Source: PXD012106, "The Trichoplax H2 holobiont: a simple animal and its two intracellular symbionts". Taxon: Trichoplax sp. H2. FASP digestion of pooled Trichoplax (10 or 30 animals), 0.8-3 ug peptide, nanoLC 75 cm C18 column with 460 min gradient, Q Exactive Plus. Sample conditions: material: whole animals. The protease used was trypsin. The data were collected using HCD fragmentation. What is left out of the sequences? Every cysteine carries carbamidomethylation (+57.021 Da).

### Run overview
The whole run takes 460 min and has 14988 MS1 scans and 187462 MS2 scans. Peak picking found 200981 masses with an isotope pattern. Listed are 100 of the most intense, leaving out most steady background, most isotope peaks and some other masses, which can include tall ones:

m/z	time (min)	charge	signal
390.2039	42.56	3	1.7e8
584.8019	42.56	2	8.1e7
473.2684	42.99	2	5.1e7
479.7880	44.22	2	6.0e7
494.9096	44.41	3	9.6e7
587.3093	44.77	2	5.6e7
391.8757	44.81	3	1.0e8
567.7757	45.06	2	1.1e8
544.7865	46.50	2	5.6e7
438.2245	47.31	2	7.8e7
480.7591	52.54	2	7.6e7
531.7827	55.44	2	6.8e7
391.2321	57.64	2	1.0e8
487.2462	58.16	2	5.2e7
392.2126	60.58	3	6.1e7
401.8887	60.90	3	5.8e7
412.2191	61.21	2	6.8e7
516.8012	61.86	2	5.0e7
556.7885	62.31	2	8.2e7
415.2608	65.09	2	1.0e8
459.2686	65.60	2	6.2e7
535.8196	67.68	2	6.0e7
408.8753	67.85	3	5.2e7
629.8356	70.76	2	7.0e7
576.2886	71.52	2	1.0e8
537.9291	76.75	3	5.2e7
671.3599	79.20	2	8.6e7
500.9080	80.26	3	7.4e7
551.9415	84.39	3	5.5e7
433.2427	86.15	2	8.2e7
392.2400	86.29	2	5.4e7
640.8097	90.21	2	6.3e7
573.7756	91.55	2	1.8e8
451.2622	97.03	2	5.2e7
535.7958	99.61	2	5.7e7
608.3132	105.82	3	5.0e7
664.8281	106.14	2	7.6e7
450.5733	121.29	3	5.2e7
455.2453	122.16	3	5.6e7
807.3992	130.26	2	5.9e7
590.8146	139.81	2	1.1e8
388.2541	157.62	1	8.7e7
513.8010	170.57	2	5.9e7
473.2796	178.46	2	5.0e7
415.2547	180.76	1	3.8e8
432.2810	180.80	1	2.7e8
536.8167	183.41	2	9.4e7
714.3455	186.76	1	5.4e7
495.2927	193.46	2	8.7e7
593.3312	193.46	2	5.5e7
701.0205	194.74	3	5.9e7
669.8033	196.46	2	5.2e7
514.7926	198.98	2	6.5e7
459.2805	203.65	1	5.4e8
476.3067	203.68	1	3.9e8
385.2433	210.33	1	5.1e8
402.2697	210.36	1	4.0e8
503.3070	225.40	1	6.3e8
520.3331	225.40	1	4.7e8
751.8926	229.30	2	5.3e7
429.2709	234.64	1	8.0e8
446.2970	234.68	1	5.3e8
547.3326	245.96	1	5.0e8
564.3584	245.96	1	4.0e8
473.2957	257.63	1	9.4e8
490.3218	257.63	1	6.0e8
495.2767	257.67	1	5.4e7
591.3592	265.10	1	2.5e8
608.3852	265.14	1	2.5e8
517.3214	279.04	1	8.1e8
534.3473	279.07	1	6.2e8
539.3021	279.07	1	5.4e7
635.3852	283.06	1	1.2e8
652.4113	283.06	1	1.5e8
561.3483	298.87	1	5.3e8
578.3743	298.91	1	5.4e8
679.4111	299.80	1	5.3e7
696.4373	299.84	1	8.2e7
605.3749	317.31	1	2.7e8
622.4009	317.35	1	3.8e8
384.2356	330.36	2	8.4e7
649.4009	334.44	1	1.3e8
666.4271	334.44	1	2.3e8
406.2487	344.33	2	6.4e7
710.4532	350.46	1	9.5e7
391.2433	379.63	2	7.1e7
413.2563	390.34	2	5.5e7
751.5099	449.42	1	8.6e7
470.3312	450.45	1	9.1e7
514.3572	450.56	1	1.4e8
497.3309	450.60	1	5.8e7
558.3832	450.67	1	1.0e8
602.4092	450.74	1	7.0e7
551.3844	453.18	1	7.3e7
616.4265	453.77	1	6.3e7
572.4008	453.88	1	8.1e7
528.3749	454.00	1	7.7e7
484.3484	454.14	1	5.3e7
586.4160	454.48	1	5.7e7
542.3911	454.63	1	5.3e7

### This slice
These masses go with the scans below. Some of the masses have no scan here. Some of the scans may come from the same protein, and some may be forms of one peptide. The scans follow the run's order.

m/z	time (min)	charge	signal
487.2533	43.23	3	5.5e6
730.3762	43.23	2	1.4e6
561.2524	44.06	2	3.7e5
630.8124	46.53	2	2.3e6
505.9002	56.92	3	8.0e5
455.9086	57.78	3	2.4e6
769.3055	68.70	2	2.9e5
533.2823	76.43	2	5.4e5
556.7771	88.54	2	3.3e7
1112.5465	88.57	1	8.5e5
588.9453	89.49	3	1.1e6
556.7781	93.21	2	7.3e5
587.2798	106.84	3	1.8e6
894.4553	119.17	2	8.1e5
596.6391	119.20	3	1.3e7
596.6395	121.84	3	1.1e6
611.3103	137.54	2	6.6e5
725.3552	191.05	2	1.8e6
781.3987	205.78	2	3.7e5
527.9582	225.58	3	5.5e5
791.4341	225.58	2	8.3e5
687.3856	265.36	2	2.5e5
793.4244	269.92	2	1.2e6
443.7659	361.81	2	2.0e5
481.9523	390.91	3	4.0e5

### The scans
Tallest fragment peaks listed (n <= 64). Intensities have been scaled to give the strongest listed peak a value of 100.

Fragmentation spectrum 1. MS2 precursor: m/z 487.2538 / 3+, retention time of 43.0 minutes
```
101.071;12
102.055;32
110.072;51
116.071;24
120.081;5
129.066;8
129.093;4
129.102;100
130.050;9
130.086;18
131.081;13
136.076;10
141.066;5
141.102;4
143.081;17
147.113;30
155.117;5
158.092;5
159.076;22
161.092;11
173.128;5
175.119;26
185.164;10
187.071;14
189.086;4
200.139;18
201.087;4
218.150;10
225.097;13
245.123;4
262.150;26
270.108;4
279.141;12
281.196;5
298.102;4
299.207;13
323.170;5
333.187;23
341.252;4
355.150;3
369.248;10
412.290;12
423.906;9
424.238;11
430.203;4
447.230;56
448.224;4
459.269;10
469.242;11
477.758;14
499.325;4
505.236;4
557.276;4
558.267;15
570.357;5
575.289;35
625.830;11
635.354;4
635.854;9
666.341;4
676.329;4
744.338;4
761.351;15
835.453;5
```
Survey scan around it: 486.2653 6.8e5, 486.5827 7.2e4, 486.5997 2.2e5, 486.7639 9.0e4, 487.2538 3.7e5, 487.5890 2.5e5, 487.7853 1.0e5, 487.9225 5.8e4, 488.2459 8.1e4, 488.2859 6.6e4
Candidates:
- AKVISAEGEQNASR [firm]
Fragment ions: 101.071 imm. Q; 102.055 imm. E; 141.102 b3-H2O++; 158.092 y1-NH3; 175.119 y1; 200.139 b2; 245.123 y2-NH3; 262.150 y2; 279.141 y5-H2O++; 281.196 b3-H2O; 299.207 b3; 333.187 y3; 341.252 int. KVI; 412.290 b4; 430.203 y4-NH3; 447.230 y4; 499.325 b5; 557.276 y5-H2O; 558.267 y5-NH3; 570.357 b6; 575.289 y5; 761.351 y7

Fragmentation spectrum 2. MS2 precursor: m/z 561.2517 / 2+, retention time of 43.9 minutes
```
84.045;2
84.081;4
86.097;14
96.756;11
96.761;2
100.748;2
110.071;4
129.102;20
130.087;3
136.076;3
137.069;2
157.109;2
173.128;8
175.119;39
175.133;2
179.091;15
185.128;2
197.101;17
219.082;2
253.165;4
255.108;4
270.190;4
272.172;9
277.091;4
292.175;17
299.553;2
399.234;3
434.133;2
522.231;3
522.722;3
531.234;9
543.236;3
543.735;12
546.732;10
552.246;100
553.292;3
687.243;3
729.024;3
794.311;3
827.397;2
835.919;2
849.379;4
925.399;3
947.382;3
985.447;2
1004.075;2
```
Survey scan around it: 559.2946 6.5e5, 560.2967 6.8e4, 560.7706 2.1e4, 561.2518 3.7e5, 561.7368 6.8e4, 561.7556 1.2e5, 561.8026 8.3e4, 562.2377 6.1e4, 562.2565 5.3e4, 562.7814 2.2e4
Candidates: unknown

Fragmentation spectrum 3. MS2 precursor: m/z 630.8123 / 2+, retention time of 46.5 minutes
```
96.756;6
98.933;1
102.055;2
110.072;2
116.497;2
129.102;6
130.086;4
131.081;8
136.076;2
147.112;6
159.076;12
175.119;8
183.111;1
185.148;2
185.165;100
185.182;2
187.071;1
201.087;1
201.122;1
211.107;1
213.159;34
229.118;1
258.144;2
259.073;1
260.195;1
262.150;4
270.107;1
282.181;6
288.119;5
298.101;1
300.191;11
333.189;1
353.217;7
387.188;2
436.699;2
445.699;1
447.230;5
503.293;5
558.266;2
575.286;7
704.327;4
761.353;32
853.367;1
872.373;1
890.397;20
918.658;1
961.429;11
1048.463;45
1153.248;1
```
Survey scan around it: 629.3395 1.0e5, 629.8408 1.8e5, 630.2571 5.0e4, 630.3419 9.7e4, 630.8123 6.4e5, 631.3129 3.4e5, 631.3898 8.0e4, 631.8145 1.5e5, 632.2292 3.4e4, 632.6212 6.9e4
Against scan 1, the neutral mass is about 199.13 Da lighter. The peaks in common include that scan's y1, y2, y3, y4, y5 and y7. Moved by the same mass: that scan's b4 to 213.159 (b2 here), b5 to 300.191 (b3 here).
Candidates:
- VISAEGEQNASR [firm]
Fragment ions: 102.055 imm. E; 131.081 int. SA-CO; 159.076 int. SA; 175.119 y1; 183.111 int. IS-H2O; 185.165 a2; 187.071 int. EG; 201.087 int. AE; 201.122 int. IS; 213.159 b2; 262.150 y2; 270.107 int. SAE-H2O; 282.181 b3-H2O; 288.119 int. SAE; 300.191 b3; 333.189 y3; 353.217 b4-H2O; 436.699 y8-H2O++; 445.699 y8++; 447.230 y4; 558.266 y5-NH3; 575.286 y5; 704.327 y6; 761.353 y7; 872.373 y8-H2O; 890.397 y8; 961.429 y9; 1048.463 y10

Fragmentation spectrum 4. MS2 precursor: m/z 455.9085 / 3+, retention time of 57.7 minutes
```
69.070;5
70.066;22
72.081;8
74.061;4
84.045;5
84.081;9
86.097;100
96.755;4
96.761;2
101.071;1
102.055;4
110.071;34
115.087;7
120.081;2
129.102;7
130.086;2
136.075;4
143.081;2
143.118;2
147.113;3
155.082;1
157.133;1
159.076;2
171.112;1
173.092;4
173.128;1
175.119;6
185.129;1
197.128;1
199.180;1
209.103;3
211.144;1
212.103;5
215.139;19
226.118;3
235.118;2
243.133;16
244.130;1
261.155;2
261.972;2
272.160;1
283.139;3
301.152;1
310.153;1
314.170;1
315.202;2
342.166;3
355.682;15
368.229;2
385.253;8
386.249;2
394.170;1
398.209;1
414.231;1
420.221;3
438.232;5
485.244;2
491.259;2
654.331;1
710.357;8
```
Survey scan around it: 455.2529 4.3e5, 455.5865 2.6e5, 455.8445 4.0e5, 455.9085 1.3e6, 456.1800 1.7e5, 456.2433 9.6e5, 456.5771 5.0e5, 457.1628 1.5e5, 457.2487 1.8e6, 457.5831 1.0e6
Candidates:
- IEAATGLPQSHGGK [firm]
Fragment ions: 70.066 imm. P; 74.061 y1++; 84.045 imm. E-H2O; 84.081 imm. K-NH3; 86.097 imm. L/I; 101.071 imm. Q; 102.055 imm. E; 110.071 imm. H; 115.087 int. AA-CO; 129.102 y1-H2O; 130.086 y1-NH3; 143.081 int. AA; 143.118 int. GL-CO; 147.113 y1; 155.082 int. AT-H2O; 159.076 int. TG; 171.112 int. GL; 173.092 int. AT; 211.144 int. LP; 215.139 a2; 226.118 int. PQ; 243.133 b2; 244.130 y3-NH3; 261.155 y3; 272.160 int. TGL; 301.152 int. AATG; 314.170 b3; 355.682 y7++; 485.244 y5; 491.259 y10++; 710.357 y7

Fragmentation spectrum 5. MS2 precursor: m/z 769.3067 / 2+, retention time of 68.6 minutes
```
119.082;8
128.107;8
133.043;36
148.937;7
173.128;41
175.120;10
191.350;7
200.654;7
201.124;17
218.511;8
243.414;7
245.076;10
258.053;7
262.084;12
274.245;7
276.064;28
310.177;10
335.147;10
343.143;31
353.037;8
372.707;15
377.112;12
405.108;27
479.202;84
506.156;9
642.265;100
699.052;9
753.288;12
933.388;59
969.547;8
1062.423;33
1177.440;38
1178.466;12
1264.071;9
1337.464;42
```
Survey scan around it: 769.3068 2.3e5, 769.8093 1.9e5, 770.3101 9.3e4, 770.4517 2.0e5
Candidates:
- VTCDEYQYGSCR [firm]
Fragment ions: 133.043 imm. C(cam); 173.128 a2; 175.120 y1; 201.124 b2; 245.076 int. DE; 262.084 int. TC; 276.064 int. CD; 335.147 y2; 343.143 b3-H2O; 377.112 int. TCD; 405.108 int. CDE; 479.202 y4; 506.156 int. TCDE; 642.265 y5; 753.288 y6-NH3; 933.388 y7; 1062.423 y8; 1177.440 y9; 1337.464 y10

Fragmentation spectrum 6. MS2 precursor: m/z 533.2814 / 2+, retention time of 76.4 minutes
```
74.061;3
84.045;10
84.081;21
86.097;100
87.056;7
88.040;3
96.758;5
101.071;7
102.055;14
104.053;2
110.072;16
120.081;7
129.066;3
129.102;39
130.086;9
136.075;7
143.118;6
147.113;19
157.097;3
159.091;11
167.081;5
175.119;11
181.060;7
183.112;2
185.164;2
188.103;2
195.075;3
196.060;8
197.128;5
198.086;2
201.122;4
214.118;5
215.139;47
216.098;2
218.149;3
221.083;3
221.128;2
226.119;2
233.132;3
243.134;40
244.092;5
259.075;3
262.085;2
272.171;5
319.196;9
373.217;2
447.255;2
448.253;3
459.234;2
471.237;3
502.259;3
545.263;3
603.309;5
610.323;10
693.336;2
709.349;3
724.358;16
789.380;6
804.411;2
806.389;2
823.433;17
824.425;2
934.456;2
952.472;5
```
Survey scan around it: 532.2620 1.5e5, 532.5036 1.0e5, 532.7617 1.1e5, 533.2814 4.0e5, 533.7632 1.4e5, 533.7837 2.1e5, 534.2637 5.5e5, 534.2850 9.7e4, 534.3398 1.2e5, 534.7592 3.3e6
Candidates:
- LEVNYQTAK [firm]
Fragment ions: 74.061 imm. T; 84.045 imm. E-H2O; 84.081 imm. K-NH3; 86.097 imm. L/I; 87.056 imm. N; 101.071 imm. Q; 102.055 imm. E; 129.102 y1-H2O; 130.086 y1-NH3; 136.075 imm. Y; 147.113 y1; 201.122 y2-NH3; 214.118 int. VN; 215.139 a2; 218.149 y2; 243.134 b2; 319.196 y3; 447.255 y4; 610.323 y5; 724.358 y6; 823.433 y7; 934.456 y8-H2O; 952.472 y8

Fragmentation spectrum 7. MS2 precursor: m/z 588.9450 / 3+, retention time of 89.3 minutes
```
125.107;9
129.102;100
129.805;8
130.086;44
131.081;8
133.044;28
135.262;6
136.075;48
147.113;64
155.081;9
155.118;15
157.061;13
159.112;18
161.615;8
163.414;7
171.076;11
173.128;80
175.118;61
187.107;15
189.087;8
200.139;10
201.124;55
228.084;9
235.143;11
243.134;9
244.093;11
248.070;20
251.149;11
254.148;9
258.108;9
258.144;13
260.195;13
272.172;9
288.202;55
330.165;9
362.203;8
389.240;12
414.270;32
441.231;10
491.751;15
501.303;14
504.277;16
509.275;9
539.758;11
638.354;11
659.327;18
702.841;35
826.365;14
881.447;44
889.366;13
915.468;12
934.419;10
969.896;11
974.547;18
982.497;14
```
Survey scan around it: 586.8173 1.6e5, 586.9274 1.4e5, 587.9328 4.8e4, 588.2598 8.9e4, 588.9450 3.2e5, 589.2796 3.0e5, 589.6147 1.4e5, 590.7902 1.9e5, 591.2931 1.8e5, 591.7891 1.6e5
Candidates:
- LSCSTSFTGADHSPAVK [firm]
Fragment ions: 129.102 y1-H2O; 130.086 y1-NH3; 133.044 imm. C(cam); 147.113 y1; 159.112 y3++; 171.076 int. ST-H2O; 173.128 a2; 189.087 int. ST; 201.124 b2; 244.093 int. GAD; 248.070 int. SC; 414.270 y4; 441.231 y9++; 491.751 y10++; 501.303 y5; 638.354 y6; 659.327 y13++; 702.841 y14++; 826.365 y16++; 881.447 y9; 982.497 y10

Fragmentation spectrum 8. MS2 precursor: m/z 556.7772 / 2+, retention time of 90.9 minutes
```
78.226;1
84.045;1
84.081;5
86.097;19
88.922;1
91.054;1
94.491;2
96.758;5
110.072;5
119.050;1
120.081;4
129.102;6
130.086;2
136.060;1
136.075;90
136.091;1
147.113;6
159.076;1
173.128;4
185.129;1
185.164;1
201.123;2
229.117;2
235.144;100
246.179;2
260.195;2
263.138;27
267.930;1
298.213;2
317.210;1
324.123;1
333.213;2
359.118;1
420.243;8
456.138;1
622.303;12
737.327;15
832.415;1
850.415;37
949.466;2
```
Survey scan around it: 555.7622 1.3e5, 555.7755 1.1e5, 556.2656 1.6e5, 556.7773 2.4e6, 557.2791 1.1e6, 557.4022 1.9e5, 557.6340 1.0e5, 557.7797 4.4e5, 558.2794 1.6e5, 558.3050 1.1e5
Candidates:
- YVLDSDSSVK [firm]
Fragment ions: 84.081 imm. K-NH3; 86.097 imm. L/I; 129.102 y1-H2O; 130.086 y1-NH3; 136.075 imm. Y; 147.113 y1; 201.123 int. LD-CO; 229.117 int. LD; 235.144 a2; 246.179 y2; 263.138 b2; 333.213 y3; 420.243 y4; 622.303 y6; 737.327 y7; 832.415 y8-H2O; 850.415 y8; 949.466 y9

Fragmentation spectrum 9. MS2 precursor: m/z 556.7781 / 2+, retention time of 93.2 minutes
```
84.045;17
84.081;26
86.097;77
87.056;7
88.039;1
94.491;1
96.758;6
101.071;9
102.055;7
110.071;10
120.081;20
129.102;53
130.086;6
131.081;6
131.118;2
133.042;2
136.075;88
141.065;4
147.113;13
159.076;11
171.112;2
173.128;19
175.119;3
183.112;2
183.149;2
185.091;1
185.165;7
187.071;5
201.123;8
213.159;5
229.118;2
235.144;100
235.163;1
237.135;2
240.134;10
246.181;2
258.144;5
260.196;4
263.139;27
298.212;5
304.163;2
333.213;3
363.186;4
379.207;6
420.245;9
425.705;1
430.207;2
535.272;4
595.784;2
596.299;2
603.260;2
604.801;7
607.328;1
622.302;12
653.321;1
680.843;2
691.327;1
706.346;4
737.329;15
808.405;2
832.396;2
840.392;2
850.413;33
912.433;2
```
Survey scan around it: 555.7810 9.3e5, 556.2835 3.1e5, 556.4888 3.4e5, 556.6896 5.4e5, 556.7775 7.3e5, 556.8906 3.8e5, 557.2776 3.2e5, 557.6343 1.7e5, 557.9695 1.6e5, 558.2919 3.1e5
The same precursor as scan 8, but 2 min later. Shared peaks include that scan's b2, y1, y2, y3, y4, y6, y7 and y8.
Candidates:
- YVLDSDSSVK [firm]
Fragment ions: 84.081 imm. K-NH3; 86.097 imm. L/I; 88.039 imm. D; 129.102 y1-H2O; 130.086 y1-NH3; 136.075 imm. Y; 147.113 y1; 185.165 int. VL-CO; 201.123 int. LD-CO; 213.159 int. VL; 229.118 int. LD; 235.144 a2; 246.181 y2; 263.139 b2; 333.213 y3; 420.245 y4; 535.272 y5; 622.302 y6; 737.329 y7; 832.396 y8-H2O; 850.413 y8

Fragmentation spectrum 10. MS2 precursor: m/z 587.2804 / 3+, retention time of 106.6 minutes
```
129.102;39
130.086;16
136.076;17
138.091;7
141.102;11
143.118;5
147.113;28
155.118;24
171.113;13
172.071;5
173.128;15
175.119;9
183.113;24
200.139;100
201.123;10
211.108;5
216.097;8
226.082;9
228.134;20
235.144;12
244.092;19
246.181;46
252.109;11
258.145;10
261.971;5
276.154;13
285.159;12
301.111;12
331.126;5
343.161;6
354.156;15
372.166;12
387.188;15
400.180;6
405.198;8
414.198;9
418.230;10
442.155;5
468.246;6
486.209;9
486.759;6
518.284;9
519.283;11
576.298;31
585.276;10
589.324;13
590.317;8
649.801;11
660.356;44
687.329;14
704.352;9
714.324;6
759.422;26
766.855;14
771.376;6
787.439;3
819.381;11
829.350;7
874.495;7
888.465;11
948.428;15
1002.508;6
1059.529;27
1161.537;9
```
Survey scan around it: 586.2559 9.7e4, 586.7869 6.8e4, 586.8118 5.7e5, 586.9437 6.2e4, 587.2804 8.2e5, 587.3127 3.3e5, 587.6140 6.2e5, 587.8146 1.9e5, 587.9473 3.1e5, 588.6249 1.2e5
Candidates: unidentified
Seems to contain ions of: IGNEVAAIEEK (2+, m/z 586.81): 147.113 y1; 171.113 b2; 276.154 y2; 405.198 y3; 414.198 b4; 518.284 y4; 660.356 y6; 759.422 y7; 888.465 y8; 1002.508 y9; 1059.529 y10

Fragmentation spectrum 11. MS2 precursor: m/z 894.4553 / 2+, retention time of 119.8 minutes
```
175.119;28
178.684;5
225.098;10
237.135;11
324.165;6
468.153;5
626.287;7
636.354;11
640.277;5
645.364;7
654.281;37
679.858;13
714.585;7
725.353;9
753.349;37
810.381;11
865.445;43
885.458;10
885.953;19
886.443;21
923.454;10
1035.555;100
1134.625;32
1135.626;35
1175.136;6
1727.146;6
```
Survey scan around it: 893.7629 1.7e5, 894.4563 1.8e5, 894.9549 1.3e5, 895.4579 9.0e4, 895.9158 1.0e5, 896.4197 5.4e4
Candidates:
- ISNDSHVGLGYTQQLR [firm]
Fragment ions: 175.119 y1; 225.098 int. SH; 237.135 int. HV; 324.165 int. SHV; 626.287 a6; 636.354 y11++; 645.364 y5; 654.281 b6; 679.858 y12++; 725.353 a7; 753.349 b7; 810.381 b8; 865.445 y7; 885.458 precursor-H2O++; 885.953 precursor-NH3++; 923.454 b9; 1035.555 y9; 1134.625 y10; 1135.626 y10 iso1

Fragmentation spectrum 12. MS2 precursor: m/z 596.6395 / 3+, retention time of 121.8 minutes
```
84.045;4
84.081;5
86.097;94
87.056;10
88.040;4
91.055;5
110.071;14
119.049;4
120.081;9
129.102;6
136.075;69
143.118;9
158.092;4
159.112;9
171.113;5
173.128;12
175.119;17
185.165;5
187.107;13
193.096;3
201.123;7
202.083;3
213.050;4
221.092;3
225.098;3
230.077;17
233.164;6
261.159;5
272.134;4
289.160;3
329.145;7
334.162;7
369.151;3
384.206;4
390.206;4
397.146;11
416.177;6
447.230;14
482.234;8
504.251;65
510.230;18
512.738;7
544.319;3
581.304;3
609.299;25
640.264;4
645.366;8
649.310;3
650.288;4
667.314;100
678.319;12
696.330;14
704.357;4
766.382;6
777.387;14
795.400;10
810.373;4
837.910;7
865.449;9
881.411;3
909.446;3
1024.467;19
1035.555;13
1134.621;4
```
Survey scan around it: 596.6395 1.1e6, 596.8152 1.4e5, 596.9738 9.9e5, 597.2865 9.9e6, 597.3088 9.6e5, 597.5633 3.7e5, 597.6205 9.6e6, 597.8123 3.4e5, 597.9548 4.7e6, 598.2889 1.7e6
Same neutral mass as scan 11, in a different charge state, but 2 min later. Recurring here: scan 11's b8, y1, y5, y7, y9 and y10.
Candidates:
- ISNDSHVGLGYTQQLR [firm]
Fragment ions: 84.045 imm. Q-NH3; 86.097 imm. L/I; 87.056 imm. N; 88.040 imm. D; 110.071 imm. H; 136.075 imm. Y; 158.092 y1-NH3; 173.128 a2; 175.119 y1; 201.123 b2; 482.234 b10-NH3++; 544.319 y4; 645.366 y5; 678.319 b13-NH3++; 810.373 b8; 837.910 y15++; 865.449 y7; 1035.555 y9; 1134.621 y10
Probable co-eluting peptide: SGDHIVSVNDVYGGTNR (3+, m/z 597.29): 289.160 y2; 390.206 y3; 397.146 b4; 447.230 y4; 504.251 y5; 510.230 b5; 609.299 b6; 667.314 y6; 696.330 b7; 766.382 y7; 795.400 b8; 881.411 y8; 909.446 b9; 1024.467 b10

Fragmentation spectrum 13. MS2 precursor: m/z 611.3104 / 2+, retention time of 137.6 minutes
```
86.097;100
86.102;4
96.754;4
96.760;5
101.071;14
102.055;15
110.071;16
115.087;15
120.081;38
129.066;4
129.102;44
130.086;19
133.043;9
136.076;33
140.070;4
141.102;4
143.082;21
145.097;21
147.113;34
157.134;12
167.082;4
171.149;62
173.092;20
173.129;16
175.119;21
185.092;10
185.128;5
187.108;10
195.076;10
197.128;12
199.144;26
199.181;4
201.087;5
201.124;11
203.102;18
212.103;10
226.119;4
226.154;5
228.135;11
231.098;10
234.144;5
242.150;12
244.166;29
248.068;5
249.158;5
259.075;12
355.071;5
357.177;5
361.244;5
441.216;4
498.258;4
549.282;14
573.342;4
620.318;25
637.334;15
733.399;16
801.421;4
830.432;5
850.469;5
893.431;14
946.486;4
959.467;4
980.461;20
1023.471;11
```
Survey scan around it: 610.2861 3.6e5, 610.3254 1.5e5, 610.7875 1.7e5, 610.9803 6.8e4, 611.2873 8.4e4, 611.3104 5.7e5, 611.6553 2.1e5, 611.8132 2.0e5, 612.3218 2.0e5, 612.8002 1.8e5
Candidates:
- AAVSCLATLCR [firm]
Fragment ions: 86.097 imm. L/I; 115.087 a2; 133.043 imm. C(cam); 143.082 b2; 175.119 y1; 242.150 b3; 549.282 y4; 620.318 y5; 733.399 y6; 893.431 y7; 980.461 y8

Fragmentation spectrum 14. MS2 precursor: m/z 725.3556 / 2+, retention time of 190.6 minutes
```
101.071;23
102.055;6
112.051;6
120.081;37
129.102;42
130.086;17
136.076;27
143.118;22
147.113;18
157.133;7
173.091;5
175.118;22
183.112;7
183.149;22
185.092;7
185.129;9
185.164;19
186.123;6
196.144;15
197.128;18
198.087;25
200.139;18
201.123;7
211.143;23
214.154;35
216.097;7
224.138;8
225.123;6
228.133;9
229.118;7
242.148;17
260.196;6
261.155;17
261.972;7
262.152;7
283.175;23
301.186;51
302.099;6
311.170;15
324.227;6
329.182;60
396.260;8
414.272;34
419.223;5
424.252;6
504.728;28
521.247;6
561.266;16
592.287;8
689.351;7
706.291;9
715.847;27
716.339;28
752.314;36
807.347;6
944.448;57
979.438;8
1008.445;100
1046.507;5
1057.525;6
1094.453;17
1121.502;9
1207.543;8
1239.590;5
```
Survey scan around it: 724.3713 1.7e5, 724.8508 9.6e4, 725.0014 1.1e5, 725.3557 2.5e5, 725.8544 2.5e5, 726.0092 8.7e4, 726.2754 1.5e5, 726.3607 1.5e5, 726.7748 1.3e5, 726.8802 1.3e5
Candidates:
- QLLDNICACVSR isolated at M+1 [firm]
Fragment ions: 101.071 a1; 175.118 y1; 214.154 a2; 224.138 b2-H2O; 225.123 b2-NH3; 242.148 b2; 262.152 y2; 521.247 y4; 592.287 y5; 715.847 precursor-H2O++; 716.339 precursor-NH3++; 752.314 y6; 979.438 y8; 1094.453 y9; 1207.543 y10

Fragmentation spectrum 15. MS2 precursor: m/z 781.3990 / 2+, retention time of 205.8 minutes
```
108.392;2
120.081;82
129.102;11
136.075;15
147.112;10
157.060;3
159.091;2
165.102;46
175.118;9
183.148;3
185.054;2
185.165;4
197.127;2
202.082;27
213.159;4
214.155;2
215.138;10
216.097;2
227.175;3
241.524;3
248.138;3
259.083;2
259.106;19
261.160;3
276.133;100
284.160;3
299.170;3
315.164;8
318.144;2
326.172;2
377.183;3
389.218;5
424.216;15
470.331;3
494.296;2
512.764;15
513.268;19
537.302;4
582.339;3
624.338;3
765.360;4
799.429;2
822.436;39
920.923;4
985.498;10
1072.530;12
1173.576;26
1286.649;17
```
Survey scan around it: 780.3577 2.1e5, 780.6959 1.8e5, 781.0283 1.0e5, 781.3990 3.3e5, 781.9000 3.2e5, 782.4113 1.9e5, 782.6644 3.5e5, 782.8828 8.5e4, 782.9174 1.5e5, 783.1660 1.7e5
Candidates:
- FQITSYPTSINYK [firm]
Fragment ions: 120.081 imm. F; 129.102 y1-H2O; 136.075 imm. Y; 147.112 y1; 197.127 int. IT-H2O; 215.138 int. IT; 248.138 a2; 259.106 b2-NH3; 276.133 b2; 315.164 int. SIN; 389.218 b3; 424.216 y3; 513.268 int. PTSIN; 537.302 y4; 624.338 y5; 822.436 y7; 985.498 y8; 1072.530 y9; 1173.576 y10; 1286.649 y11

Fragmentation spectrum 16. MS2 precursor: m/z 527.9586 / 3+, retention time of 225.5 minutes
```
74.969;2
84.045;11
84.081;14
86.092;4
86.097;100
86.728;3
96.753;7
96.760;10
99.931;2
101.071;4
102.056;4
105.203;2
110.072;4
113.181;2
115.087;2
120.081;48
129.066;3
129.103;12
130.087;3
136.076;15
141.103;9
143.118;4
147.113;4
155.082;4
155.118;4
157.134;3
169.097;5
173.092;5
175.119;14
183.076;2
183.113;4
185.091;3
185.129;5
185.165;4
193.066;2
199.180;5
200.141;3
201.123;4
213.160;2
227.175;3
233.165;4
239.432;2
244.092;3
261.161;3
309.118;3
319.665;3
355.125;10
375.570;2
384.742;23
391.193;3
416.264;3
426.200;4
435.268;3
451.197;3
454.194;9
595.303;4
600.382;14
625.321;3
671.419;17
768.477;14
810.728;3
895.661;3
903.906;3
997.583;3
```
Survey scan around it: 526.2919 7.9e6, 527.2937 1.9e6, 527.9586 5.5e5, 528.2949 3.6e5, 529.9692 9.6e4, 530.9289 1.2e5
Candidates:
- EAGDVIAASPAALQLR [good]
Fragment ions: 84.045 imm. E-H2O; 86.097 imm. L/I; 101.071 imm. Q; 102.056 a1; 129.066 int. AG; 141.103 int. PA-CO; 157.134 int. IA-CO; 169.097 int. PA; 173.092 a2; 175.119 y1; 183.076 b2-H2O; 185.091 int. SP; 185.129 int. IA; 185.165 int. VI-CO; 213.160 int. VI; 244.092 int. AGD; 355.125 b4-H2O; 384.742 y7++; 416.264 y3; 454.194 b5-H2O; 600.382 y5; 671.419 y6; 768.477 y7; 997.583 y10

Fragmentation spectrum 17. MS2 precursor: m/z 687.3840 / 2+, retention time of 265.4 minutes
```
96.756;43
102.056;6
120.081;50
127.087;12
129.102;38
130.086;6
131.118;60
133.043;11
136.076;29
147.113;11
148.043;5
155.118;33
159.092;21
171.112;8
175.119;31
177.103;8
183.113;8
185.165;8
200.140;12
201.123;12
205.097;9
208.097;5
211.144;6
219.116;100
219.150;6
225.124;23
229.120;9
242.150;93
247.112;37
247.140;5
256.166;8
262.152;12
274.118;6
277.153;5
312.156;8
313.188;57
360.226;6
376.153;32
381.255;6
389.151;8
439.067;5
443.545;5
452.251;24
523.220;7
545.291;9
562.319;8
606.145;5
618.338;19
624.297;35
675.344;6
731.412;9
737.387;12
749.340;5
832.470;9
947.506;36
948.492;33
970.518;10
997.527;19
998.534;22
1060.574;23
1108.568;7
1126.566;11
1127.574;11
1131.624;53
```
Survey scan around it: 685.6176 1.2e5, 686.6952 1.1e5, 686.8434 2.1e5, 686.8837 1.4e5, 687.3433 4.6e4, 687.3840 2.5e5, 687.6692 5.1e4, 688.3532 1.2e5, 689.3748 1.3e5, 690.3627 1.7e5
Candidates:
- LQAIDTLGCLIR isolated at M+1 [firm]
Fragment ions: 133.043 imm. C(cam); 175.119 y1; 225.124 b2-NH3; 242.150 b2; 313.188 b3; 618.338 y5; 731.412 y6; 832.470 y7; 947.506 y8; 1060.574 y9; 1131.624 y10

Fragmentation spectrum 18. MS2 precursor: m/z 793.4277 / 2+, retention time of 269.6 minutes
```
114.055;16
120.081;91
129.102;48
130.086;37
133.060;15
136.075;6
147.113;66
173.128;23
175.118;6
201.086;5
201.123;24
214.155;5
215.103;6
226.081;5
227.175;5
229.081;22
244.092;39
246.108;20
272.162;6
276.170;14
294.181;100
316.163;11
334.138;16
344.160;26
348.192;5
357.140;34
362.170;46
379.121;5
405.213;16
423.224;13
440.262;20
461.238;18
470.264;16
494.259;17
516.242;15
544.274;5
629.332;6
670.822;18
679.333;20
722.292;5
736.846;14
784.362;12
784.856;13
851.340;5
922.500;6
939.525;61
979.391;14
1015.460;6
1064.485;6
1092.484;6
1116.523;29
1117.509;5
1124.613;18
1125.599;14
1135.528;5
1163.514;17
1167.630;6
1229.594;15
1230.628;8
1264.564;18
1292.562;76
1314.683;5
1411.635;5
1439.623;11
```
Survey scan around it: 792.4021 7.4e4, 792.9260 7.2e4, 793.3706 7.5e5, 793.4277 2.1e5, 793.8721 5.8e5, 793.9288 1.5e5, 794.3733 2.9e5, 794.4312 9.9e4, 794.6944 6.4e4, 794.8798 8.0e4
Candidates:
- TVAFDIPPQEILSR [good]
Fragment ions: 120.081 imm. F; 173.128 a2; 175.118 y1; 201.123 b2; 272.162 b3; 334.138 int. AFD; 423.224 int. DIPP; 470.264 y8++; 516.242 b5-H2O; 629.332 b6-H2O; 922.500 y8-NH3; 939.525 y8; 1167.630 y10

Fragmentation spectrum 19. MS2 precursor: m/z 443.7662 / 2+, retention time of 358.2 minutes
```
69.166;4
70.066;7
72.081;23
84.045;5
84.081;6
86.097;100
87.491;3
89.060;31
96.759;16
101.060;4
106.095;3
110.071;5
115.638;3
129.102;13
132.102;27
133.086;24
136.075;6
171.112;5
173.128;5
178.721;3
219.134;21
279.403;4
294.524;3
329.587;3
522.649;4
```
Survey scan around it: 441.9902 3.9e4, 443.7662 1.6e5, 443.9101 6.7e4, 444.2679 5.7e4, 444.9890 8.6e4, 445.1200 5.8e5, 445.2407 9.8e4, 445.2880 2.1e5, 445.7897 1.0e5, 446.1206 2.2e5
Candidates:
- LGLGLDVSL [good]
Fragment ions: 72.081 imm. V; 86.097 imm. L/I; 132.102 y1; 171.112 b2; 219.134 y2

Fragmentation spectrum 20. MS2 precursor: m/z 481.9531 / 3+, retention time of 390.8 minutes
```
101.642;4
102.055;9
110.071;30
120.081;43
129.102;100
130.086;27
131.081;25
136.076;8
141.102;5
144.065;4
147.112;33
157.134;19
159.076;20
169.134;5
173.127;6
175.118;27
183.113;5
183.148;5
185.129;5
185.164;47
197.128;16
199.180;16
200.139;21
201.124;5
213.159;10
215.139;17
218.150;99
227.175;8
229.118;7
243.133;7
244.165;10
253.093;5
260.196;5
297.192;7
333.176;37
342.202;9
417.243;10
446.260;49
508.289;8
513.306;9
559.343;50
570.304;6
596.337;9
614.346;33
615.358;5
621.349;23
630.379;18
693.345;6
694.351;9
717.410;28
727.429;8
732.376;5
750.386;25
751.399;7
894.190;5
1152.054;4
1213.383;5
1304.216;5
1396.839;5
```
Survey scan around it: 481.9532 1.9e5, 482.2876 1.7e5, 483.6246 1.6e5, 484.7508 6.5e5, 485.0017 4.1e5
Candidates:
- DGVKLTLSALIDAK [firm]
Fragment ions: 129.102 y1-H2O; 130.086 y1-NH3; 147.112 y1; 200.139 y2-H2O; 201.124 y2-NH3; 218.150 y2; 333.176 y3; 342.202 int. LID; 446.260 y4; 513.306 b5; 559.343 y5; 596.337 b6-H2O; 614.346 b6; 630.379 y6; 717.410 y7; 727.429 b7

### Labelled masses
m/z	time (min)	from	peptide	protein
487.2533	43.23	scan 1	AKVISAEGEQNASR	Band 7 domain-containing protein (B3RKV9)
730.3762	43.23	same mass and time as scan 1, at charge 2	AKVISAEGEQNASR	Band 7 domain-containing protein (B3RKV9)
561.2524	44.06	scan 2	unknown	-
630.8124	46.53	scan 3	VISAEGEQNASR	Band 7 domain-containing protein (B3RKV9)
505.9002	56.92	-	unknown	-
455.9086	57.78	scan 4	IEAATGLPQSHGGK	Prolyl 4-hydroxylase alpha subunit domain-containing protein (B3RQY8)
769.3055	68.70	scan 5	VTCDEYQYGSCR	Prolyl 4-hydroxylase alpha subunit domain-containing protein (B3RQY8)
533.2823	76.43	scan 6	LEVNYQTAK	ATP synthase mitochondrial F1 complex assembly factor 2 (B3RMW4)
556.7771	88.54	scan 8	YVLDSDSSVK	Voltage-dependent anion-selective channel protein 2 (B3S657)
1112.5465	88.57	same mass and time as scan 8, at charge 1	YVLDSDSSVK	Voltage-dependent anion-selective channel protein 2 (B3S657)
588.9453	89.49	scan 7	LSCSTSFTGADHSPAVK	ATP synthase mitochondrial F1 complex assembly factor 2 (B3RMW4)
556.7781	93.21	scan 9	YVLDSDSSVK	Voltage-dependent anion-selective channel protein 2 (B3S657)
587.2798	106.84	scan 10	unknown	-
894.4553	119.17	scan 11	ISNDSHVGLGYTQQLR	Voltage-dependent anion-selective channel protein 2 (B3S657)
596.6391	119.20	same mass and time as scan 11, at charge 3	ISNDSHVGLGYTQQLR	Voltage-dependent anion-selective channel protein 2 (B3S657)
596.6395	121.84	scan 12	ISNDSHVGLGYTQQLR	Voltage-dependent anion-selective channel protein 2 (B3S657)
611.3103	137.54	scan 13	AAVSCLATLCR	Importin N-terminal domain-containing protein (B3S7D4)
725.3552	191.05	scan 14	QLLDNICACVSR isolated at M+1	Importin N-terminal domain-containing protein (B3S7D4)
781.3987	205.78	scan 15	FQITSYPTSINYK	Prolyl 4-hydroxylase alpha subunit domain-containing protein (B3RQY8)
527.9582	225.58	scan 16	EAGDVIAASPAALQLR	Band 7 domain-containing protein (B3RKV9)
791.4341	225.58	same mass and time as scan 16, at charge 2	EAGDVIAASPAALQLR	Band 7 domain-containing protein (B3RKV9)
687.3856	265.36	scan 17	LQAIDTLGCLIR isolated at M+1	Importin N-terminal domain-containing protein (B3S7D4)
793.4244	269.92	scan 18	TVAFDIPPQEILSR	Band 7 domain-containing protein (B3RKV9)
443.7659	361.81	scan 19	LGLGLDVSL	Voltage-dependent anion-selective channel protein 2 (B3S657)
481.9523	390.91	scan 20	DGVKLTLSALIDAK	Voltage-dependent anion-selective channel protein 2 (B3S657)

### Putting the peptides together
- Scans 1, 3, 16 and 18: 4 peptides of Band 7 domain-containing protein (TRIADDRAFT_36941, B3RKV9, Trichoplax adhaerens). These scans cover residues 50-63, 171-184 and 188-203 of its 269 residues.
- Scans 4, 5 and 15: 3 peptides of Prolyl 4-hydroxylase alpha subunit domain-containing protein (TRIADDRAFT_54048, B3RQY8, Trichoplax adhaerens). These scans cover residues 284-310 and 420-431 of its 451 residues.
- Scans 6 and 7: 2 peptides of ATP synthase mitochondrial F1 complex assembly factor 2 (TRIADDRAFT_21486, B3RMW4, Trichoplax adhaerens). These scans cover residues 130-146 and 196-204 of its 240 residues.
- Scans 8, 9, 11, 12, 19 and 20: 4 peptides of Voltage-dependent anion-selective channel protein 2 (TRIADDRAFT_38158, B3S657, Trichoplax adhaerens). These scans cover residues 223-232, 235-264 and 273-281 of its 281 residues.
- Scans 13, 14 and 17: 3 peptides of Importin N-terminal domain-containing protein (TRIADDRAFT_60126, B3S7D4, Trichoplax adhaerens). These scans cover residues 551-562, 664-674 and 908-919 of its 1035 residues.